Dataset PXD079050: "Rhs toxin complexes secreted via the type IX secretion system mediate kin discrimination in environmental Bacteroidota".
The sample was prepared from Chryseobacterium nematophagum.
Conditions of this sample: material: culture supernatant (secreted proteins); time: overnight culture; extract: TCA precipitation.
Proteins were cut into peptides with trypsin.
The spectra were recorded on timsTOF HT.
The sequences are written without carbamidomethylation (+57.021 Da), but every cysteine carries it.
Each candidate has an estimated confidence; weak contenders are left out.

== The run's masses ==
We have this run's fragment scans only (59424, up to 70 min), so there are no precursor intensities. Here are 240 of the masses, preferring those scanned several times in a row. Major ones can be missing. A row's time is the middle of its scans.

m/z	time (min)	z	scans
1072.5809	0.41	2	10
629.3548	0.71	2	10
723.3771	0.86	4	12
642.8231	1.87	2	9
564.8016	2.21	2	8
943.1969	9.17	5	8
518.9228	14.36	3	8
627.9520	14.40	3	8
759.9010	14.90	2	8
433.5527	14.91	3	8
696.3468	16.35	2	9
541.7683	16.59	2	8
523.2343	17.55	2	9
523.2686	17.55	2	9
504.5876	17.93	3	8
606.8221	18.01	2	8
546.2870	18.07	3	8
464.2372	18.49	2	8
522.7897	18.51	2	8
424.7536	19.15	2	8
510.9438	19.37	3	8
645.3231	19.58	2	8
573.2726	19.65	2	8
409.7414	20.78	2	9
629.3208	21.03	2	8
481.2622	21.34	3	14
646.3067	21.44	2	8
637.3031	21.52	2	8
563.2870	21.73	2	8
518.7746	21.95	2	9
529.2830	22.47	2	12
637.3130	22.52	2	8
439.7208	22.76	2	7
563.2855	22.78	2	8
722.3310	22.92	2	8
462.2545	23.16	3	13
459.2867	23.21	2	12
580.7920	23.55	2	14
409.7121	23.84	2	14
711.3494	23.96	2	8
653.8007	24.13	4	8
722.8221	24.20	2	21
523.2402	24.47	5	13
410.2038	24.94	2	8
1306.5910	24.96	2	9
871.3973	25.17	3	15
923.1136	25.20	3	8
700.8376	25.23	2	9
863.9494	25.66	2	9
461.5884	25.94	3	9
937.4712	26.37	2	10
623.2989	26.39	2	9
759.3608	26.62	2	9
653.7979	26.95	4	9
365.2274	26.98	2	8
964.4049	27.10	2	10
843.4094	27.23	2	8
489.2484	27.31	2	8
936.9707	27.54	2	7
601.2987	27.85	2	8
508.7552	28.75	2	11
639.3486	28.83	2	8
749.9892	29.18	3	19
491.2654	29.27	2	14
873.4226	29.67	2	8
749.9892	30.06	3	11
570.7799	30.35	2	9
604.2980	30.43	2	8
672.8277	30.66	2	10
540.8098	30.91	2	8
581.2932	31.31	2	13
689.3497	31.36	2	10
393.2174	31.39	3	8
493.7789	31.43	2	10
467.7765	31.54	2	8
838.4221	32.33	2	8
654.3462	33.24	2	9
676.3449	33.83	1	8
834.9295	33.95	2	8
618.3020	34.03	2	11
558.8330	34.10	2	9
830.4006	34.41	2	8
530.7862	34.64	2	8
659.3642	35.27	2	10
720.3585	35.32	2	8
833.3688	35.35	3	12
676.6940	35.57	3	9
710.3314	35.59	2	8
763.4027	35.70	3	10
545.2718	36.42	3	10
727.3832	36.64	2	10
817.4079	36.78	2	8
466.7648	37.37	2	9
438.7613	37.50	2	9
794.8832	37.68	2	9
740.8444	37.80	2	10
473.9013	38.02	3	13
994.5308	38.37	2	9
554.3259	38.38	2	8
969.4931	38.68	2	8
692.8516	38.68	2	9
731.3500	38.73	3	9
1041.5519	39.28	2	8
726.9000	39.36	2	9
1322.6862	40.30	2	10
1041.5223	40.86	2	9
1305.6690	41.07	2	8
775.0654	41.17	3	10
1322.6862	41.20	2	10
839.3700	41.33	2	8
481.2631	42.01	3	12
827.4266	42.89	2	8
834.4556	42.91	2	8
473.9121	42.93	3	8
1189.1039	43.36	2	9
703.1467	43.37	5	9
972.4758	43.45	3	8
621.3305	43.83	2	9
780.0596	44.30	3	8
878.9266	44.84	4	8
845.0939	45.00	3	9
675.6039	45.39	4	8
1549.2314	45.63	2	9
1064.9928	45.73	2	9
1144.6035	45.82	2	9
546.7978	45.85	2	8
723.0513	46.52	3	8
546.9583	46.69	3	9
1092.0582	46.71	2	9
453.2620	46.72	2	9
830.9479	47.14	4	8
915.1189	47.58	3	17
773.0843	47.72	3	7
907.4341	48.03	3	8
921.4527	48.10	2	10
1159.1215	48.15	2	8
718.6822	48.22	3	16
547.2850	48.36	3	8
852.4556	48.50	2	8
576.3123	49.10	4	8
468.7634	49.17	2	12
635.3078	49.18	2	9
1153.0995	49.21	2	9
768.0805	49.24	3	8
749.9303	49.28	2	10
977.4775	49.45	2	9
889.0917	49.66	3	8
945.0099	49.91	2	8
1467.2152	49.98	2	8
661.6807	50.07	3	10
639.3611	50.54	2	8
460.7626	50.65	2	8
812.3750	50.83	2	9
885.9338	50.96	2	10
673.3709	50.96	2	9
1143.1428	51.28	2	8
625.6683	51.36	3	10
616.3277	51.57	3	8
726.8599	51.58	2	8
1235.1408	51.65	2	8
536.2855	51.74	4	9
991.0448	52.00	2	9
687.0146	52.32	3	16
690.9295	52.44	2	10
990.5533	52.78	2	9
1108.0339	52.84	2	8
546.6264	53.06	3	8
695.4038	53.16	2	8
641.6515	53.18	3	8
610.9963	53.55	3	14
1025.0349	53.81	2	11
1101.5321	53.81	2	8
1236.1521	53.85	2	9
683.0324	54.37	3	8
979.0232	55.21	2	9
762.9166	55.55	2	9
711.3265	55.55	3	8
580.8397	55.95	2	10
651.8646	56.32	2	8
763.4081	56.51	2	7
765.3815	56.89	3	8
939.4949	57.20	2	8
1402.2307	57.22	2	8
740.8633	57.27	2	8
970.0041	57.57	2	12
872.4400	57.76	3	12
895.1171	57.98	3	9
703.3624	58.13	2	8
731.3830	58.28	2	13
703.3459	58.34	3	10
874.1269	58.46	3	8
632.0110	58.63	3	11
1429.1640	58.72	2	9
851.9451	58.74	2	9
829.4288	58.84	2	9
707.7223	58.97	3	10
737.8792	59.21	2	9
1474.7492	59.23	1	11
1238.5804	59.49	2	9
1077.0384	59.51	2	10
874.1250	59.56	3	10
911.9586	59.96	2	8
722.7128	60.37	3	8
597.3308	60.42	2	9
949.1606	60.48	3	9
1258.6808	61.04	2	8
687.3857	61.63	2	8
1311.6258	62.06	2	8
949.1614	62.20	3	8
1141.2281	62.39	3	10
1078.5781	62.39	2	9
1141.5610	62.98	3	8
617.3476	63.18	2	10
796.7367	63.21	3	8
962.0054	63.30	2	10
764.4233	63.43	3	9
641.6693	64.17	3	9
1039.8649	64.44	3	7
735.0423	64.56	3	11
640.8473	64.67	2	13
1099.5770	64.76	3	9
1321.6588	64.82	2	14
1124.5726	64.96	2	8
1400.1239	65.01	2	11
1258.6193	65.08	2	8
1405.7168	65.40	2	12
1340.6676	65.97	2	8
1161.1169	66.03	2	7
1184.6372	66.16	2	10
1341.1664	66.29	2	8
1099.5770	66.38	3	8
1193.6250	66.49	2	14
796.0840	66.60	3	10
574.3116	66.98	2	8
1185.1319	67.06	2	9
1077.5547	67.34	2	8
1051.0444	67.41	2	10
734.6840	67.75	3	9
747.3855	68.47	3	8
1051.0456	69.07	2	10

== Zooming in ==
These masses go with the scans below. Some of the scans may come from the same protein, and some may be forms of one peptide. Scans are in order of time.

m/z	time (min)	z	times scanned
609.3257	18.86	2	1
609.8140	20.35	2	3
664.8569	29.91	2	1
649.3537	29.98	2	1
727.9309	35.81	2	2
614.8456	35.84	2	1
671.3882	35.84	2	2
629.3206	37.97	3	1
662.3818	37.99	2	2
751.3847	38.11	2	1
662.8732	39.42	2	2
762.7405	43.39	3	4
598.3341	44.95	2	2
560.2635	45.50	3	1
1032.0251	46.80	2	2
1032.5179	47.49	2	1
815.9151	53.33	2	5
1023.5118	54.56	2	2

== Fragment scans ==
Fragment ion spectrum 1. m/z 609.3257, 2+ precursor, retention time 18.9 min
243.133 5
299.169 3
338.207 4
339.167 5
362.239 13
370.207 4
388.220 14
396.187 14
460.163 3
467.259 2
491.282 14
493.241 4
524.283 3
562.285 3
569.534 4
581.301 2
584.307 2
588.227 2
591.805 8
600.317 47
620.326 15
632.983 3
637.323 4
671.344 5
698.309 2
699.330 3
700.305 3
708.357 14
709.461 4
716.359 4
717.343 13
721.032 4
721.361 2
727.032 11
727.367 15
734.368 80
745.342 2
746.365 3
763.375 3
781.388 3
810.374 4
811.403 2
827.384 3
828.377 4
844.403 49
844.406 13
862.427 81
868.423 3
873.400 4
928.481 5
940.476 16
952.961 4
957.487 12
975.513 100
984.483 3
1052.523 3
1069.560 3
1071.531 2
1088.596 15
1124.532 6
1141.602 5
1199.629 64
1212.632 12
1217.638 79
Sequence: ELLQNEESKK
P(correct): 99%
Peak labels:
975.513	y8
862.427	y7
734.368	y6
1217.638	precursor
600.317	precursor-H2O²⁺
620.326	y5
727.367	b6
1088.596	y9
491.282	y4
362.239	y3
717.343	y6-NH3
243.133	b2
716.359	y6-H2O
338.207	b3-H2O
1071.531	b9

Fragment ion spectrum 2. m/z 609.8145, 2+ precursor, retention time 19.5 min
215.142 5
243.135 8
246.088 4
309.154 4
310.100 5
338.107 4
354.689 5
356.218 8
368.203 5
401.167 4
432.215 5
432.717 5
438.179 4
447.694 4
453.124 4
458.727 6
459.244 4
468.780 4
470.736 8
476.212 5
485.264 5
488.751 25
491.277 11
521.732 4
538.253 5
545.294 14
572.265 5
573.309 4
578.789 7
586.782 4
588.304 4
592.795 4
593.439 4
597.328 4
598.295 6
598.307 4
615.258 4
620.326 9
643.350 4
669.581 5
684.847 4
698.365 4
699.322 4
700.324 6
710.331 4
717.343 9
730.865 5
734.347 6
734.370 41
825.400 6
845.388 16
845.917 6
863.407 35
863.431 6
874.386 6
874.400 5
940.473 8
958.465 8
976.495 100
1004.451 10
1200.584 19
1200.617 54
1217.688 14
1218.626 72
Compared with scan 1, the neutral mass is about 0.98 Da heavier. Recurring here: that scan's b2, y5 and y6. Shifted by that mass: scan 1's y7 to 863.407, y8 to 976.495.
Sequence: ELLQ[Deamidated]NEESKK
P(correct): 99%
Peak labels:
976.495	y8
1218.626	precursor
734.370	y6
863.407	y7
488.751	y8²⁺
545.294	y9²⁺
620.326	y5
717.343	y6-NH3
243.135	b2
356.218	b3
215.142	a2
485.264	b4
710.331	b6-H2O

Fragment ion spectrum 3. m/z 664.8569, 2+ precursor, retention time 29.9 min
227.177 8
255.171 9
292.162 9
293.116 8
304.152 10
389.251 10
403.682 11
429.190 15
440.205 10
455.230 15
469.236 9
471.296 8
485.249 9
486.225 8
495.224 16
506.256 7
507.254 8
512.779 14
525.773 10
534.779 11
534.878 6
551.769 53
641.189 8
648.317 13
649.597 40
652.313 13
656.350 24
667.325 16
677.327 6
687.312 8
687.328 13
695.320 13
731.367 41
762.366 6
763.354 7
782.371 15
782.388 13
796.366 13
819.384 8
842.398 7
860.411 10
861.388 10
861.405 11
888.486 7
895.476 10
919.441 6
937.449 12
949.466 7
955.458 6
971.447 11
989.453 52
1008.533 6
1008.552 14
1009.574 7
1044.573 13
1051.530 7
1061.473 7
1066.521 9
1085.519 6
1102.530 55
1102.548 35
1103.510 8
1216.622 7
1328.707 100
Sequence: IILEEYKHHF
P(correct): 99%
Peak labels:
1328.707	precursor
1102.530	y8
551.769	y8²⁺
989.453	y7
731.367	y5
656.350	precursor-NH3²⁺
495.224	y7²⁺
1008.552	b8-H2O
971.447	y7-H2O
860.411	y6
440.205	y3
486.225	y7-H2O²⁺
227.177	b2
842.398	y6-H2O
1085.519	y8-NH3

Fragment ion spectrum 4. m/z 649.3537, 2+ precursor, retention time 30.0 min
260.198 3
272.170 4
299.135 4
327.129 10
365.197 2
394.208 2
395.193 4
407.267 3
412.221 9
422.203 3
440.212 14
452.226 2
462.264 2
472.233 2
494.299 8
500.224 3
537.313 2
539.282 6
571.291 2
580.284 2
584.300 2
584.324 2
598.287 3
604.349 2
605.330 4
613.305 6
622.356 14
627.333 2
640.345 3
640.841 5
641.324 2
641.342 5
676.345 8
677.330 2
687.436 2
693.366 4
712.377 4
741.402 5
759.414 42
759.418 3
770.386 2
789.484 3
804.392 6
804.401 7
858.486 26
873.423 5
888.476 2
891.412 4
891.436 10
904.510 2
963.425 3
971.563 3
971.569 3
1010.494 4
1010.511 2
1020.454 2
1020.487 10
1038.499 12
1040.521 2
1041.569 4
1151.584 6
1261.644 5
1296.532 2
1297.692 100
Sequence: unassigned

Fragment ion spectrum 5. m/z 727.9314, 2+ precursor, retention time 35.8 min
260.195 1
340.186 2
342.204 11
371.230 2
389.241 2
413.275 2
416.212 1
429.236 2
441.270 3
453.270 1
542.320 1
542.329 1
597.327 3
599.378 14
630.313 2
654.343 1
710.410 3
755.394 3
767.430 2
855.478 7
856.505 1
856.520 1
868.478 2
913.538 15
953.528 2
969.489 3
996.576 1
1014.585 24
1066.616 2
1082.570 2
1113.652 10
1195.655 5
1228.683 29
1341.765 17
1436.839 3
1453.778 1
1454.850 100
Sequence: IIDVTGKEPIEIK
P(correct): 99%
Peak labels:
1454.850	precursor
1228.683	y11
1014.585	y9
1341.765	y12
913.538	y8
599.378	y5
342.204	b3
1113.652	y10
1195.655	b11
710.410	b7-NH3
441.270	b4
1066.616	b10
340.186	internal EPI
413.275	a4
389.241	y3
953.528	b9
371.230	y3-H2O
429.236	internal IDVT
856.520	y7
260.195	y2
542.320	b5
996.576	y9-H2O
416.212	internal TGKE
453.270	internal PIEI

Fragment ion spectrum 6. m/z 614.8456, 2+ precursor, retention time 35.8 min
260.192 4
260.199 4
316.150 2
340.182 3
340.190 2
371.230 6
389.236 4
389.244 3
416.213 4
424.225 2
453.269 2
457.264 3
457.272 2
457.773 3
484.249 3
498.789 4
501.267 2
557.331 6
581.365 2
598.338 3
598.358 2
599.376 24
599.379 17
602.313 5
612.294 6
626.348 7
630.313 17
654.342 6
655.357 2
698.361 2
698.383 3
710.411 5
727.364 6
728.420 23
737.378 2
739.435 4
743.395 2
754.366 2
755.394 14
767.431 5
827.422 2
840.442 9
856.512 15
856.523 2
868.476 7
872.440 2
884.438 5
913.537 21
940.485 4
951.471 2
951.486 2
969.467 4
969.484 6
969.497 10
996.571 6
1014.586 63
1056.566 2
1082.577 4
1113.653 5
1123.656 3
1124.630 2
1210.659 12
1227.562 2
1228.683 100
Relative to scan 5, the neutral mass is about 226.17 Da lighter. Shared peaks include scan 5's y2, y3, y5, y7, y8, y9 and y10. Shifted by that mass: scan 5's b5 to 316.150 (b3 here), b9 to 727.364 (b7 here), b10 to 840.442 (b8 here), b11 to 969.484 (b9 here).
Sequence: DVTGKEPIEIK
P(correct): 99%
Peak labels:
1228.683	precursor
1014.586	y9
599.376	y5
728.420	y6
913.537	y8
630.313	b6
856.512	y7
840.442	b8
557.331	y10²⁺
727.364	b7
996.571	y9-H2O
371.230	y3-H2O
969.484	b9
612.294	b6-H2O
1113.653	y10
710.411	y6-H2O
602.313	a6
260.199	y2
416.213	internal TGKE
1082.577	b10
389.236	y3
498.789	y9-H2O²⁺
457.272	y8²⁺
951.471	b9-H2O
581.365	y5-H2O
501.267	b5
340.190	internal EPI
316.150	b3
453.269	internal PIEI

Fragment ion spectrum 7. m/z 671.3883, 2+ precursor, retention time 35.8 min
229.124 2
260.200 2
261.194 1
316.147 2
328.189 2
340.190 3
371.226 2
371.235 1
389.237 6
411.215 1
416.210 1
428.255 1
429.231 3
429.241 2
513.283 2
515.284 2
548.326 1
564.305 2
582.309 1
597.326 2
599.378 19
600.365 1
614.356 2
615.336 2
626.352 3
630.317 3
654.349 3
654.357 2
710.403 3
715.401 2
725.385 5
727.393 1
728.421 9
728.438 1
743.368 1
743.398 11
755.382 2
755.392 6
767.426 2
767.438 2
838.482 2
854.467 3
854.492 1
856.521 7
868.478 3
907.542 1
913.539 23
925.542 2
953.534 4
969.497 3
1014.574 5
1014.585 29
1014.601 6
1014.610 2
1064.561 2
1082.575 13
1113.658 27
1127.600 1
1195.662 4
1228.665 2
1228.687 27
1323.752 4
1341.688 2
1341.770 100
Against scan 6, this peptide measures about 113.09 Da heavier. Shared peaks include scan 6's y2, y3, y5, y6, y7, y8, y9 and y10. Moved by the same mass: scan 6's b3 to 429.231 (b4 here), b5 to 614.356 (b6 here), b6 to 743.398 (b7 here), b8 to 953.534 (b9 here), b9 to 1082.575 (b10 here).
Sequence: IDVTGKEPIEIK
P(correct): 99%
Peak labels:
1341.770	precursor
1014.585	y9
1113.658	y10
1228.687	y11
913.539	y8
599.378	y5
1082.575	b10
743.398	b7
728.421	y6
856.521	y7
389.237	y3
725.385	b7-H2O
953.534	b9
1195.662	b11
710.403	y6-H2O
340.190	internal EPI
429.231	b4
260.200	y2
925.542	a9
328.189	b3
597.326	b6-NH3
1064.561	b10-H2O
614.356	b6
371.226	y3-H2O
715.401	a7
548.326	y10-H2O²⁺

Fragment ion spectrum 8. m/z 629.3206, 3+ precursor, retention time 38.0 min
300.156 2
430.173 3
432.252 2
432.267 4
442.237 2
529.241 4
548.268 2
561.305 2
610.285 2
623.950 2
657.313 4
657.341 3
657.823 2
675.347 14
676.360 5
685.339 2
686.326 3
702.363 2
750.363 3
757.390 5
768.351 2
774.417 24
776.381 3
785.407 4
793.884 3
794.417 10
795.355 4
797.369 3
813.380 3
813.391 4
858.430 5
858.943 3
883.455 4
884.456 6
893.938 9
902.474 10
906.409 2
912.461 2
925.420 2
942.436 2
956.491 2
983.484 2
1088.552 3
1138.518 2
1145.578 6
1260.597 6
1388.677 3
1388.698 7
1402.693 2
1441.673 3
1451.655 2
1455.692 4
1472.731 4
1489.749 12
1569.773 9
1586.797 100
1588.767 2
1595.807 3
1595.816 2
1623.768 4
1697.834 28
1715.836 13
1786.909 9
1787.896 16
Sequence: VAEPTKDGWQVNEWVK
P(correct): 99%
Peak labels:
1586.797	y13
1697.834	y14-H2O
774.417	y6
675.347	y5
1715.836	y14
1489.749	y12
902.474	y7
1569.773	y13-NH3
893.938	y15²⁺
1388.698	y11
1260.597	y10
884.456	y7-H2O
1145.578	y9
858.430	y14²⁺
757.390	y6-NH3
529.241	internal VNEW
432.267	y3
1623.768	b14-NH3
1472.731	y12-NH3
657.341	y5-H2O
430.173	internal NEW
1088.552	y8
561.305	y4
548.268	b10-NH3²⁺
300.156	b3

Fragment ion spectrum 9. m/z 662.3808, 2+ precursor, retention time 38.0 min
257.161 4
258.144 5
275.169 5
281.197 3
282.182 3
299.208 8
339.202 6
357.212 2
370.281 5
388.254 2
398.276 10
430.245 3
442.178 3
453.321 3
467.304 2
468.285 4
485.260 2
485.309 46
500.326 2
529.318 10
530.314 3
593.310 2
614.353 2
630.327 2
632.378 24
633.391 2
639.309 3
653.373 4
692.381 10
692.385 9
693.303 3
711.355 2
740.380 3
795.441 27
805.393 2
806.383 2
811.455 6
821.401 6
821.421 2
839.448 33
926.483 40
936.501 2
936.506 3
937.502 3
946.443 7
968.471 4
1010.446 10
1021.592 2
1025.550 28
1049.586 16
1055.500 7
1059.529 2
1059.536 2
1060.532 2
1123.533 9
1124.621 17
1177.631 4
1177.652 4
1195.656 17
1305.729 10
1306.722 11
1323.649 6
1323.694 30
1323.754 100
Sequence: KAVVMYFPIQK
P(correct): 99%
Peak labels:
1323.754	precursor
485.309	y4
926.483	y7
839.448	b7
1025.550	y8
795.441	y6
632.378	y5
1195.656	y10
1124.621	y9
1049.586	b9
398.276	b4
529.318	b5
692.381	b6
299.208	b3
339.202	internal PIQ
811.455	a7
370.281	a4
275.169	y2
258.144	y2-NH3
468.285	y4-NH3
1177.652	b10
257.161	y2-H2O
653.373	precursor-H2O²⁺
281.197	b3-H2O
282.182	b3-NH3
442.178	internal MYF
936.501	b8
1021.592	a9
388.254	y3

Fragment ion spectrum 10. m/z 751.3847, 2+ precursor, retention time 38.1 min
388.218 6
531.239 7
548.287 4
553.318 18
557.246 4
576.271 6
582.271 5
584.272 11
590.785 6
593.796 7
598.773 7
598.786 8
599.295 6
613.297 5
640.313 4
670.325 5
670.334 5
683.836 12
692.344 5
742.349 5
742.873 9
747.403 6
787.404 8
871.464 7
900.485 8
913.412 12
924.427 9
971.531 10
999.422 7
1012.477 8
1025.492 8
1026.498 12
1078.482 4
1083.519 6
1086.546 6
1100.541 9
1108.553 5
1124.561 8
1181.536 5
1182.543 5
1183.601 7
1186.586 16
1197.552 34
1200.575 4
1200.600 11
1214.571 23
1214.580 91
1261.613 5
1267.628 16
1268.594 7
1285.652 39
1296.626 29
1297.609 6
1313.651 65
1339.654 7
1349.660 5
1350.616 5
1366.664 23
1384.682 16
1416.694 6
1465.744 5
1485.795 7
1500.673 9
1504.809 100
Sequence: TSLNDALRDNNVAV
P(correct): 99%
Peak labels:
1214.580	b11
1313.651	b12
1285.652	a12
1197.552	b11-NH3
1296.626	b12-NH3
1366.664	b13-H2O
1186.586	a11
1384.682	b13
683.836	b13-H2O²⁺
1200.600	y11
584.272	b6-H2O
971.531	y9
742.873	precursor-NH3²⁺
1100.541	b10
787.404	y7
598.786	b11-H2O²⁺
900.485	y8
871.464	b8
531.239	b5
1083.519	b10-NH3
1086.546	y10
613.297	y6-H2O
692.344	y13-NH3²⁺

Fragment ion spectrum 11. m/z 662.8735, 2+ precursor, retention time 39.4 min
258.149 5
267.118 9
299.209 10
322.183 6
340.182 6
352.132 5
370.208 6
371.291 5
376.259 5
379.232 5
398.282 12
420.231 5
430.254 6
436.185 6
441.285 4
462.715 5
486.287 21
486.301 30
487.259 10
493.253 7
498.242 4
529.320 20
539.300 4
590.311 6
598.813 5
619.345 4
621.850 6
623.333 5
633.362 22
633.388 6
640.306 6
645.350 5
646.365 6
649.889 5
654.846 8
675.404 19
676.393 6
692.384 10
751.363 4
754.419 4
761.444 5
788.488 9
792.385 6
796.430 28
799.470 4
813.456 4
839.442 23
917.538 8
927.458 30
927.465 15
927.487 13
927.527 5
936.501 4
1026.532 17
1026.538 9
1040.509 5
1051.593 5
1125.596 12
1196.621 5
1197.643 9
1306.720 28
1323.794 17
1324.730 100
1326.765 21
Relative to scan 9, the neutral mass is about 0.99 Da heavier. Recurring here: scan 9's b3, b4, b5, b6, b7 and b8. Moved by the same mass: scan 9's y4 to 486.287, y5 to 633.362, y6 to 796.430, y7 to 927.465, y8 to 1026.532.
Sequence: KAVVMYFPIQ[Deamidated]K
P(correct): 95%
Peak labels:
1324.730	precursor
796.430	y6
839.442	b7
633.362	y5
486.287	y4
529.320	b5
1026.532	y8
927.465	y7
1125.596	y9
398.282	b4
299.209	b3
692.384	b6
590.311	y10-NH3²⁺
1196.621	y10
420.231	b7²⁺
598.813	y10²⁺
936.501	b8

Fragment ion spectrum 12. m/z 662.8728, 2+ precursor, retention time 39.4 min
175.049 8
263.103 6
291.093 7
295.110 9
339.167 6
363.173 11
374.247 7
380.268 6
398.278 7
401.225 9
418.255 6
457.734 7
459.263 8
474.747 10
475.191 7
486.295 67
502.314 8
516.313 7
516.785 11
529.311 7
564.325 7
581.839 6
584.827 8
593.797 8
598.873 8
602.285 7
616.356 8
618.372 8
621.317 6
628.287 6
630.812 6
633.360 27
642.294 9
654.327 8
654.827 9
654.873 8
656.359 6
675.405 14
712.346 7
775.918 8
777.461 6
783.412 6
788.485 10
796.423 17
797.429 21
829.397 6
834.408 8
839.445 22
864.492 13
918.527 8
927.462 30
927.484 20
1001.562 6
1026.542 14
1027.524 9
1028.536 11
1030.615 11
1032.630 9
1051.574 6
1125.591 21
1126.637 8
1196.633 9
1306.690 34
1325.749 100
The same precursor as scan 11 and at about the same time. Shared peaks include scan 11's b7, y4, y5, y6, y7, y8, y9 and y10.
Sequence: KAVVMYFPIQ[Deamidated]K
P(correct): 98%
Peak labels:
486.295	y4
927.462	y7
633.360	y5
839.445	b7
1125.591	y9
796.423	y6
1026.542	y8
516.785	b9-NH3²⁺
1196.633	y10
398.278	b4
529.311	b5
380.268	b4-H2O

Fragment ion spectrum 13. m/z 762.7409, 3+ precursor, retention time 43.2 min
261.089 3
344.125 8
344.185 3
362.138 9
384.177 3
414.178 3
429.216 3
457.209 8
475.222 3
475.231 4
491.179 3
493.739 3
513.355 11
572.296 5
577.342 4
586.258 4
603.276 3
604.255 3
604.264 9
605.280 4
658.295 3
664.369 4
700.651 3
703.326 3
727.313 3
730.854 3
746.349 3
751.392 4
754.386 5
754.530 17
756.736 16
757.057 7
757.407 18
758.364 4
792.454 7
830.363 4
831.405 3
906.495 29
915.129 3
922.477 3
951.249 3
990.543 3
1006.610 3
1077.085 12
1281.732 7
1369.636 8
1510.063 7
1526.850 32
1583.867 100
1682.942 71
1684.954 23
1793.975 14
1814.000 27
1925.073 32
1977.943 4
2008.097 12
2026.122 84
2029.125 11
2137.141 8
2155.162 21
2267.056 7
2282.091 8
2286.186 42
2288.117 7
Sequence: METIEVGPFEFHDKIPLKR
P(correct): 99%
Peak labels:
1583.867	y13
2026.122	y17
1682.942	y14
2286.186	precursor
1925.073	y16
1526.850	y12
906.495	y15²⁺
2155.162	y18
754.530	y6
756.736	precursor-H2O³⁺
1793.975	y15-H2O
2008.097	y17-H2O
513.355	y4
362.138	b3
604.264	b5
344.125	b3-H2O
457.209	b4-H2O
2137.141	y18-H2O
757.057	precursor-NH3³⁺
586.258	b5-H2O
577.342	y9²⁺
703.326	b6
475.222	b4
658.295	internal PFEFH
1006.610	y8
261.089	b2
414.178	internal EFH

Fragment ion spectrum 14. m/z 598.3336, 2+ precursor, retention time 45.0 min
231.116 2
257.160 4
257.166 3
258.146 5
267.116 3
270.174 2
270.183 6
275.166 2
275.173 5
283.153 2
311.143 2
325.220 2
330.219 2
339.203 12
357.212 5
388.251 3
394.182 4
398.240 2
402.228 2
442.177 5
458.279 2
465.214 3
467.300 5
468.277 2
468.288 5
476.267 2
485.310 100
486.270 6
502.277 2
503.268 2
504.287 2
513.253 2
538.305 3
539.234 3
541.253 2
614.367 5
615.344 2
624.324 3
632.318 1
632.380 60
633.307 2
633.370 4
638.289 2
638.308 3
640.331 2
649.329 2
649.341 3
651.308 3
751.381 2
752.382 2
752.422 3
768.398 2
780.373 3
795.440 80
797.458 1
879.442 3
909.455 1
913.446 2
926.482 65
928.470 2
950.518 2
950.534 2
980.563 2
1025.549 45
Relative to scan 9, the neutral mass is about 128.09 Da lighter. The peaks in common include scan 9's y2, y3, y4, y5, y6, y7 and y8. Shifted by that mass: that scan's b4 to 270.183 (b3 here).
Sequence: AVVMYFPIQK
P(correct): 99%
Peak labels:
485.310	y4
795.440	y6
926.482	y7
632.380	y5
1025.549	y8
339.203	internal PIQ
486.270	internal FPIQ
270.183	b3
275.173	y2
258.146	y2-NH3
467.300	y4-H2O
442.177	internal MYF
394.182	internal VMY
257.160	y2-H2O
388.251	y3
539.234	internal MYFP
231.116	internal VM
615.344	y5-NH3
541.253	internal VMYF
468.277	y4-NH3
909.455	y7-NH3

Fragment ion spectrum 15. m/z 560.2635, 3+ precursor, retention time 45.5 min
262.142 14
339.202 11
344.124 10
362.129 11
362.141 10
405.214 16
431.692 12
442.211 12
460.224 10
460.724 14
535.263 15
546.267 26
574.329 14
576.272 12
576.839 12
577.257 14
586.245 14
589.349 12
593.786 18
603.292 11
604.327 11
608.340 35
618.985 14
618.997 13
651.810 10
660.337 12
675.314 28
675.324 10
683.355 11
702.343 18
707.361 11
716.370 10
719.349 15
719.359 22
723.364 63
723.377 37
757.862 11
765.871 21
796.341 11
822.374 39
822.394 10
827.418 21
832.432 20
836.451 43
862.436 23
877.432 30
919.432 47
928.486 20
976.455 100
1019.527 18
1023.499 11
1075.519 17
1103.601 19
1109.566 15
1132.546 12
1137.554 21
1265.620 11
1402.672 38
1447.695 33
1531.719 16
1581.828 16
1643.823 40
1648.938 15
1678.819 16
Relative to scan 13, this peptide measures about 607.43 Da lighter. The peaks in common include that scan's b3. Shifted by that mass: scan 13's y12 to 919.432 (y7 here), y13 to 976.455 (y8 here), y14 to 1075.519 (y9 here).
Sequence: METIEVGPFEFHDK
P(correct): 99%
Peak labels:
976.455	y8
919.432	y7
822.374	y6
675.314	y5
546.267	y4
765.871	y13-NH3²⁺
593.786	y10-H2O²⁺
1075.519	y9
586.245	b5-H2O
262.142	y2
460.224	y7²⁺
344.124	b3-H2O
362.141	b3

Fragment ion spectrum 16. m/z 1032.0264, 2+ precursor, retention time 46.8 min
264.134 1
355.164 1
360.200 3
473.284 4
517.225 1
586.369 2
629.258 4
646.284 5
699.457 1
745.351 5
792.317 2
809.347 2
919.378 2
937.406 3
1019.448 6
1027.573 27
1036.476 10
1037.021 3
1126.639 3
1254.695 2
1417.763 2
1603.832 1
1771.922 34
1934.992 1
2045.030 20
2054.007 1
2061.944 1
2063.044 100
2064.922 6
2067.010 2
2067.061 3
Sequence: QYPAGEYQVPCALIIGQR
P(correct): 99%
Peak labels:
2063.044	precursor
1771.922	y16
1027.573	y9
1036.476	b9
1019.448	b9-NH3
646.284	b6
629.258	b6-NH3
473.284	y4
360.200	y3
1126.639	y10
937.406	b8
586.369	y5
792.317	b7-NH3
1254.695	y11
1417.763	y12
809.347	b7
355.164	internal PAGE
699.457	y6
1934.992	y17
1603.832	y14
264.134	a2

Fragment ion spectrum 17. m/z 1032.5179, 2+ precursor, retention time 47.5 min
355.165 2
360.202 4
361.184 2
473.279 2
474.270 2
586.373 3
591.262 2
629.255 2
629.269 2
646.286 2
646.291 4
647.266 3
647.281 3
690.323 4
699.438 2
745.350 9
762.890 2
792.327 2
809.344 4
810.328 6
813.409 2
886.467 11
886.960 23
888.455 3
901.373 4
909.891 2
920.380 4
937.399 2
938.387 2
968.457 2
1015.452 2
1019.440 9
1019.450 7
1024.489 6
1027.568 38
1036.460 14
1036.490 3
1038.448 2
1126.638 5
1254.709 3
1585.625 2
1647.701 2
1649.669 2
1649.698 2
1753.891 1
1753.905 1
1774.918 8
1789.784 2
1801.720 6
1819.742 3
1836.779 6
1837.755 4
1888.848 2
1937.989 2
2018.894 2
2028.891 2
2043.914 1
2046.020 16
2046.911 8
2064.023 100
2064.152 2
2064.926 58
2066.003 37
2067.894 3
Sequence: QYPAGEYQVPCALIIGQR as its M+1 isotope
P(correct): 80%
Other possibilities: Q[Deamidated]YPAGEYQVPCALIIGQR (10%)
A deamidated peptide is hard to tell from a heavier isotope of the unmodified one.
Peak labels under the best match:
1027.568	y9
1036.460	b9
886.467	y16²⁺
1019.450	b9-NH3
1126.638	y10
360.202	y3
920.380	b8-NH3
809.344	b7
1254.709	y11
586.373	y5
629.255	b6-NH3
937.399	b8
646.286	b6
361.184	a3
473.279	y4
699.438	y6
792.327	b7-NH3
1753.905	y16-H2O

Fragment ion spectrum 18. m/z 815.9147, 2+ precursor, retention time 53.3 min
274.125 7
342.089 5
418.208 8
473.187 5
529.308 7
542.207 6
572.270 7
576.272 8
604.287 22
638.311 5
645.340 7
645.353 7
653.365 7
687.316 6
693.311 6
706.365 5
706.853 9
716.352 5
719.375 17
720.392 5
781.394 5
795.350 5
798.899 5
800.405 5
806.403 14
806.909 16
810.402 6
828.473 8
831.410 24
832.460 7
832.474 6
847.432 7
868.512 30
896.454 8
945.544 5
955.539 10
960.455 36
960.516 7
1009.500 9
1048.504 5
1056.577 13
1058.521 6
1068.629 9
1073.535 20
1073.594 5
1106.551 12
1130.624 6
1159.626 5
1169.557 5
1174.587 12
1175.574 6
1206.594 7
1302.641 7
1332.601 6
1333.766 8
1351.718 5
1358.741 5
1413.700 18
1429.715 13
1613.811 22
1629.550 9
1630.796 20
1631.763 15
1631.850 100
Sequence: SLQQTIENIWENR
P(correct): 99%
Peak labels:
960.455	y7
831.410	y6
604.287	y4
1073.535	y8
806.909	precursor-H2O²⁺
1174.587	y9
706.853	y11-H2O²⁺
418.208	y3
896.454	b8-H2O
1302.641	y10
653.365	b6-H2O
800.405	b7

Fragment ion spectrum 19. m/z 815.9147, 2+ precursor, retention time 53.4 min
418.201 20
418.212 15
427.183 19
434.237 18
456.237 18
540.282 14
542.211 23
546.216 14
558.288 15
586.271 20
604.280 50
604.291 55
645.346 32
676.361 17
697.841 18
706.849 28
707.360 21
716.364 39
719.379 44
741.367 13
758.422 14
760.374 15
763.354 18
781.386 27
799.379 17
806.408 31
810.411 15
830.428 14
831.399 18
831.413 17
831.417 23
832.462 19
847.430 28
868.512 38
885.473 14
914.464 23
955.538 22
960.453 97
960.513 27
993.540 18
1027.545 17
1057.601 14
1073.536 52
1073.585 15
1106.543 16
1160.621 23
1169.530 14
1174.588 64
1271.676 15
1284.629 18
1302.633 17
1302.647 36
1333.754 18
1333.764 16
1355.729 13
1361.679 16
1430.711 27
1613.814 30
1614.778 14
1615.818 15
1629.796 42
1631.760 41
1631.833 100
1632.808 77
The same precursor as scan 18 and at about the same time. Shared peaks include scan 18's y3, y4, y6, y7, y8, y9 and y10.
Sequence: SLQQTIENIWENR
P(correct): 99%
Peak labels:
960.453	y7
1174.588	y9
1073.536	y8
604.280	y4
1302.647	y10
706.849	y11-H2O²⁺
1430.711	y11
914.464	b8
418.201	y3
586.271	y4-H2O
1284.629	y10-H2O
1027.545	b9
831.413	y6
558.288	b5
540.282	b5-H2O

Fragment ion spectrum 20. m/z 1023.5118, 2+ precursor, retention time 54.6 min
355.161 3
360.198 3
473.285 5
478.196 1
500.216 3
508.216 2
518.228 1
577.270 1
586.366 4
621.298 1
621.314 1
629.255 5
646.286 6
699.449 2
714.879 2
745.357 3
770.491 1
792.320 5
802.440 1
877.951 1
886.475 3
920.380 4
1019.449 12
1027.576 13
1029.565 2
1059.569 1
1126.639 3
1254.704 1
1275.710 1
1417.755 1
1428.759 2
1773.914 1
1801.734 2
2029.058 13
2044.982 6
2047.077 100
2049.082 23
Against scan 16, this peptide measures about 17.03 Da lighter. Shared peaks include that scan's y3, y4, y5, y6, y9, y10, y11 and y12. Shifted by that mass: that scan's b6 to 629.255, b7 to 792.320, b8 to 920.380, b9 to 1019.449.
Sequence: [Gln->pyro-Glu]-QYPAGEYQVPCALIIGQR
P(correct): 99%
Peak labels:
1027.576	y9
1019.449	b9
646.286	internal PAGEYQ
792.320	b7
629.255	b6
473.285	y4
586.366	y5
920.380	b8
1126.639	y10
360.198	y3
500.216	b5
355.161	internal PAGE
886.475	y16²⁺
699.449	y6
770.491	y7
1254.704	y11
1417.755	y12
518.228	internal PAGEY
478.196	internal GEYQ
877.951	y16-NH3²⁺

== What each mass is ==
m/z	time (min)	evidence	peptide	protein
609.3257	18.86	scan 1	ELLQNEESKK	2,3,4,5-tetrahydropyridine-2,6-dicarboxylate N-succinyltransferase (A0A3M7LCY1)
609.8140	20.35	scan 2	ELLQ[Deamidated]NEESKK	2,3,4,5-tetrahydropyridine-2,6-dicarboxylate N-succinyltransferase (A0A3M7LCY1)
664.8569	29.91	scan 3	IILEEYKHHF	Isopentenyl-diphosphate delta-isomerase (A0A3M7THF9)
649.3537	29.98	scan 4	not assigned	-
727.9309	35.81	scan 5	IIDVTGKEPIEIK	2,3,4,5-tetrahydropyridine-2,6-dicarboxylate N-succinyltransferase (A0A3M7LCY1)
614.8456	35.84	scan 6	DVTGKEPIEIK	2,3,4,5-tetrahydropyridine-2,6-dicarboxylate N-succinyltransferase (A0A3M7LCY1)
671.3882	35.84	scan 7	IDVTGKEPIEIK	2,3,4,5-tetrahydropyridine-2,6-dicarboxylate N-succinyltransferase (A0A3M7LCY1)
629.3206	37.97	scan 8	VAEPTKDGWQVNEWVK	2,3,4,5-tetrahydropyridine-2,6-dicarboxylate N-succinyltransferase (A0A3M7LCY1)
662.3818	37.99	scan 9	KAVVMYFPIQK	2,3,4,5-tetrahydropyridine-2,6-dicarboxylate N-succinyltransferase (A0A3M7LCY1)
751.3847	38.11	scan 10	TSLNDALRDNNVAV	2,3,4,5-tetrahydropyridine-2,6-dicarboxylate N-succinyltransferase (A0A3M7LCY1)
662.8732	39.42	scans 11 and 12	KAVVMYFPIQ[Deamidated]K	2,3,4,5-tetrahydropyridine-2,6-dicarboxylate N-succinyltransferase (A0A3M7LCY1)
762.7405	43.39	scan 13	METIEVGPFEFHDKIPLKR	2,3,4,5-tetrahydropyridine-2,6-dicarboxylate N-succinyltransferase (A0A3M7LCY1)
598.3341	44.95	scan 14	AVVMYFPIQK	2,3,4,5-tetrahydropyridine-2,6-dicarboxylate N-succinyltransferase (A0A3M7LCY1)
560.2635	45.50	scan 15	METIEVGPFEFHDK	2,3,4,5-tetrahydropyridine-2,6-dicarboxylate N-succinyltransferase (A0A3M7LCY1)
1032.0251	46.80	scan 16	QYPAGEYQVPCALIIGQR	2,3,4,5-tetrahydropyridine-2,6-dicarboxylate N-succinyltransferase (A0A3M7LCY1)
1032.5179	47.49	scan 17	QYPAGEYQVPCALIIGQR as its M+1 isotope (uncertain)	2,3,4,5-tetrahydropyridine-2,6-dicarboxylate N-succinyltransferase (A0A3M7LCY1)
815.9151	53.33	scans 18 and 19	SLQQTIENIWENR	2,3,4,5-tetrahydropyridine-2,6-dicarboxylate N-succinyltransferase (A0A3M7LCY1)
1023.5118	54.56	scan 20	[Gln->pyro-Glu]-QYPAGEYQVPCALIIGQR	2,3,4,5-tetrahydropyridine-2,6-dicarboxylate N-succinyltransferase (A0A3M7LCY1)

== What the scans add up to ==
- Scans 1, 2, 5, 6, 7, 8, 9, 10, 11, 12, 13, 14, 15, 16, 17, 18, 19 and 20: 12 peptides of 2,3,4,5-tetrahydropyridine-2,6-dicarboxylate N-succinyltransferase (D1632_10900, A0A3M7LCY1). These scans cover residues 2-24, 40-85, 203-215, 232-249 and 257-270 of its 270 residues.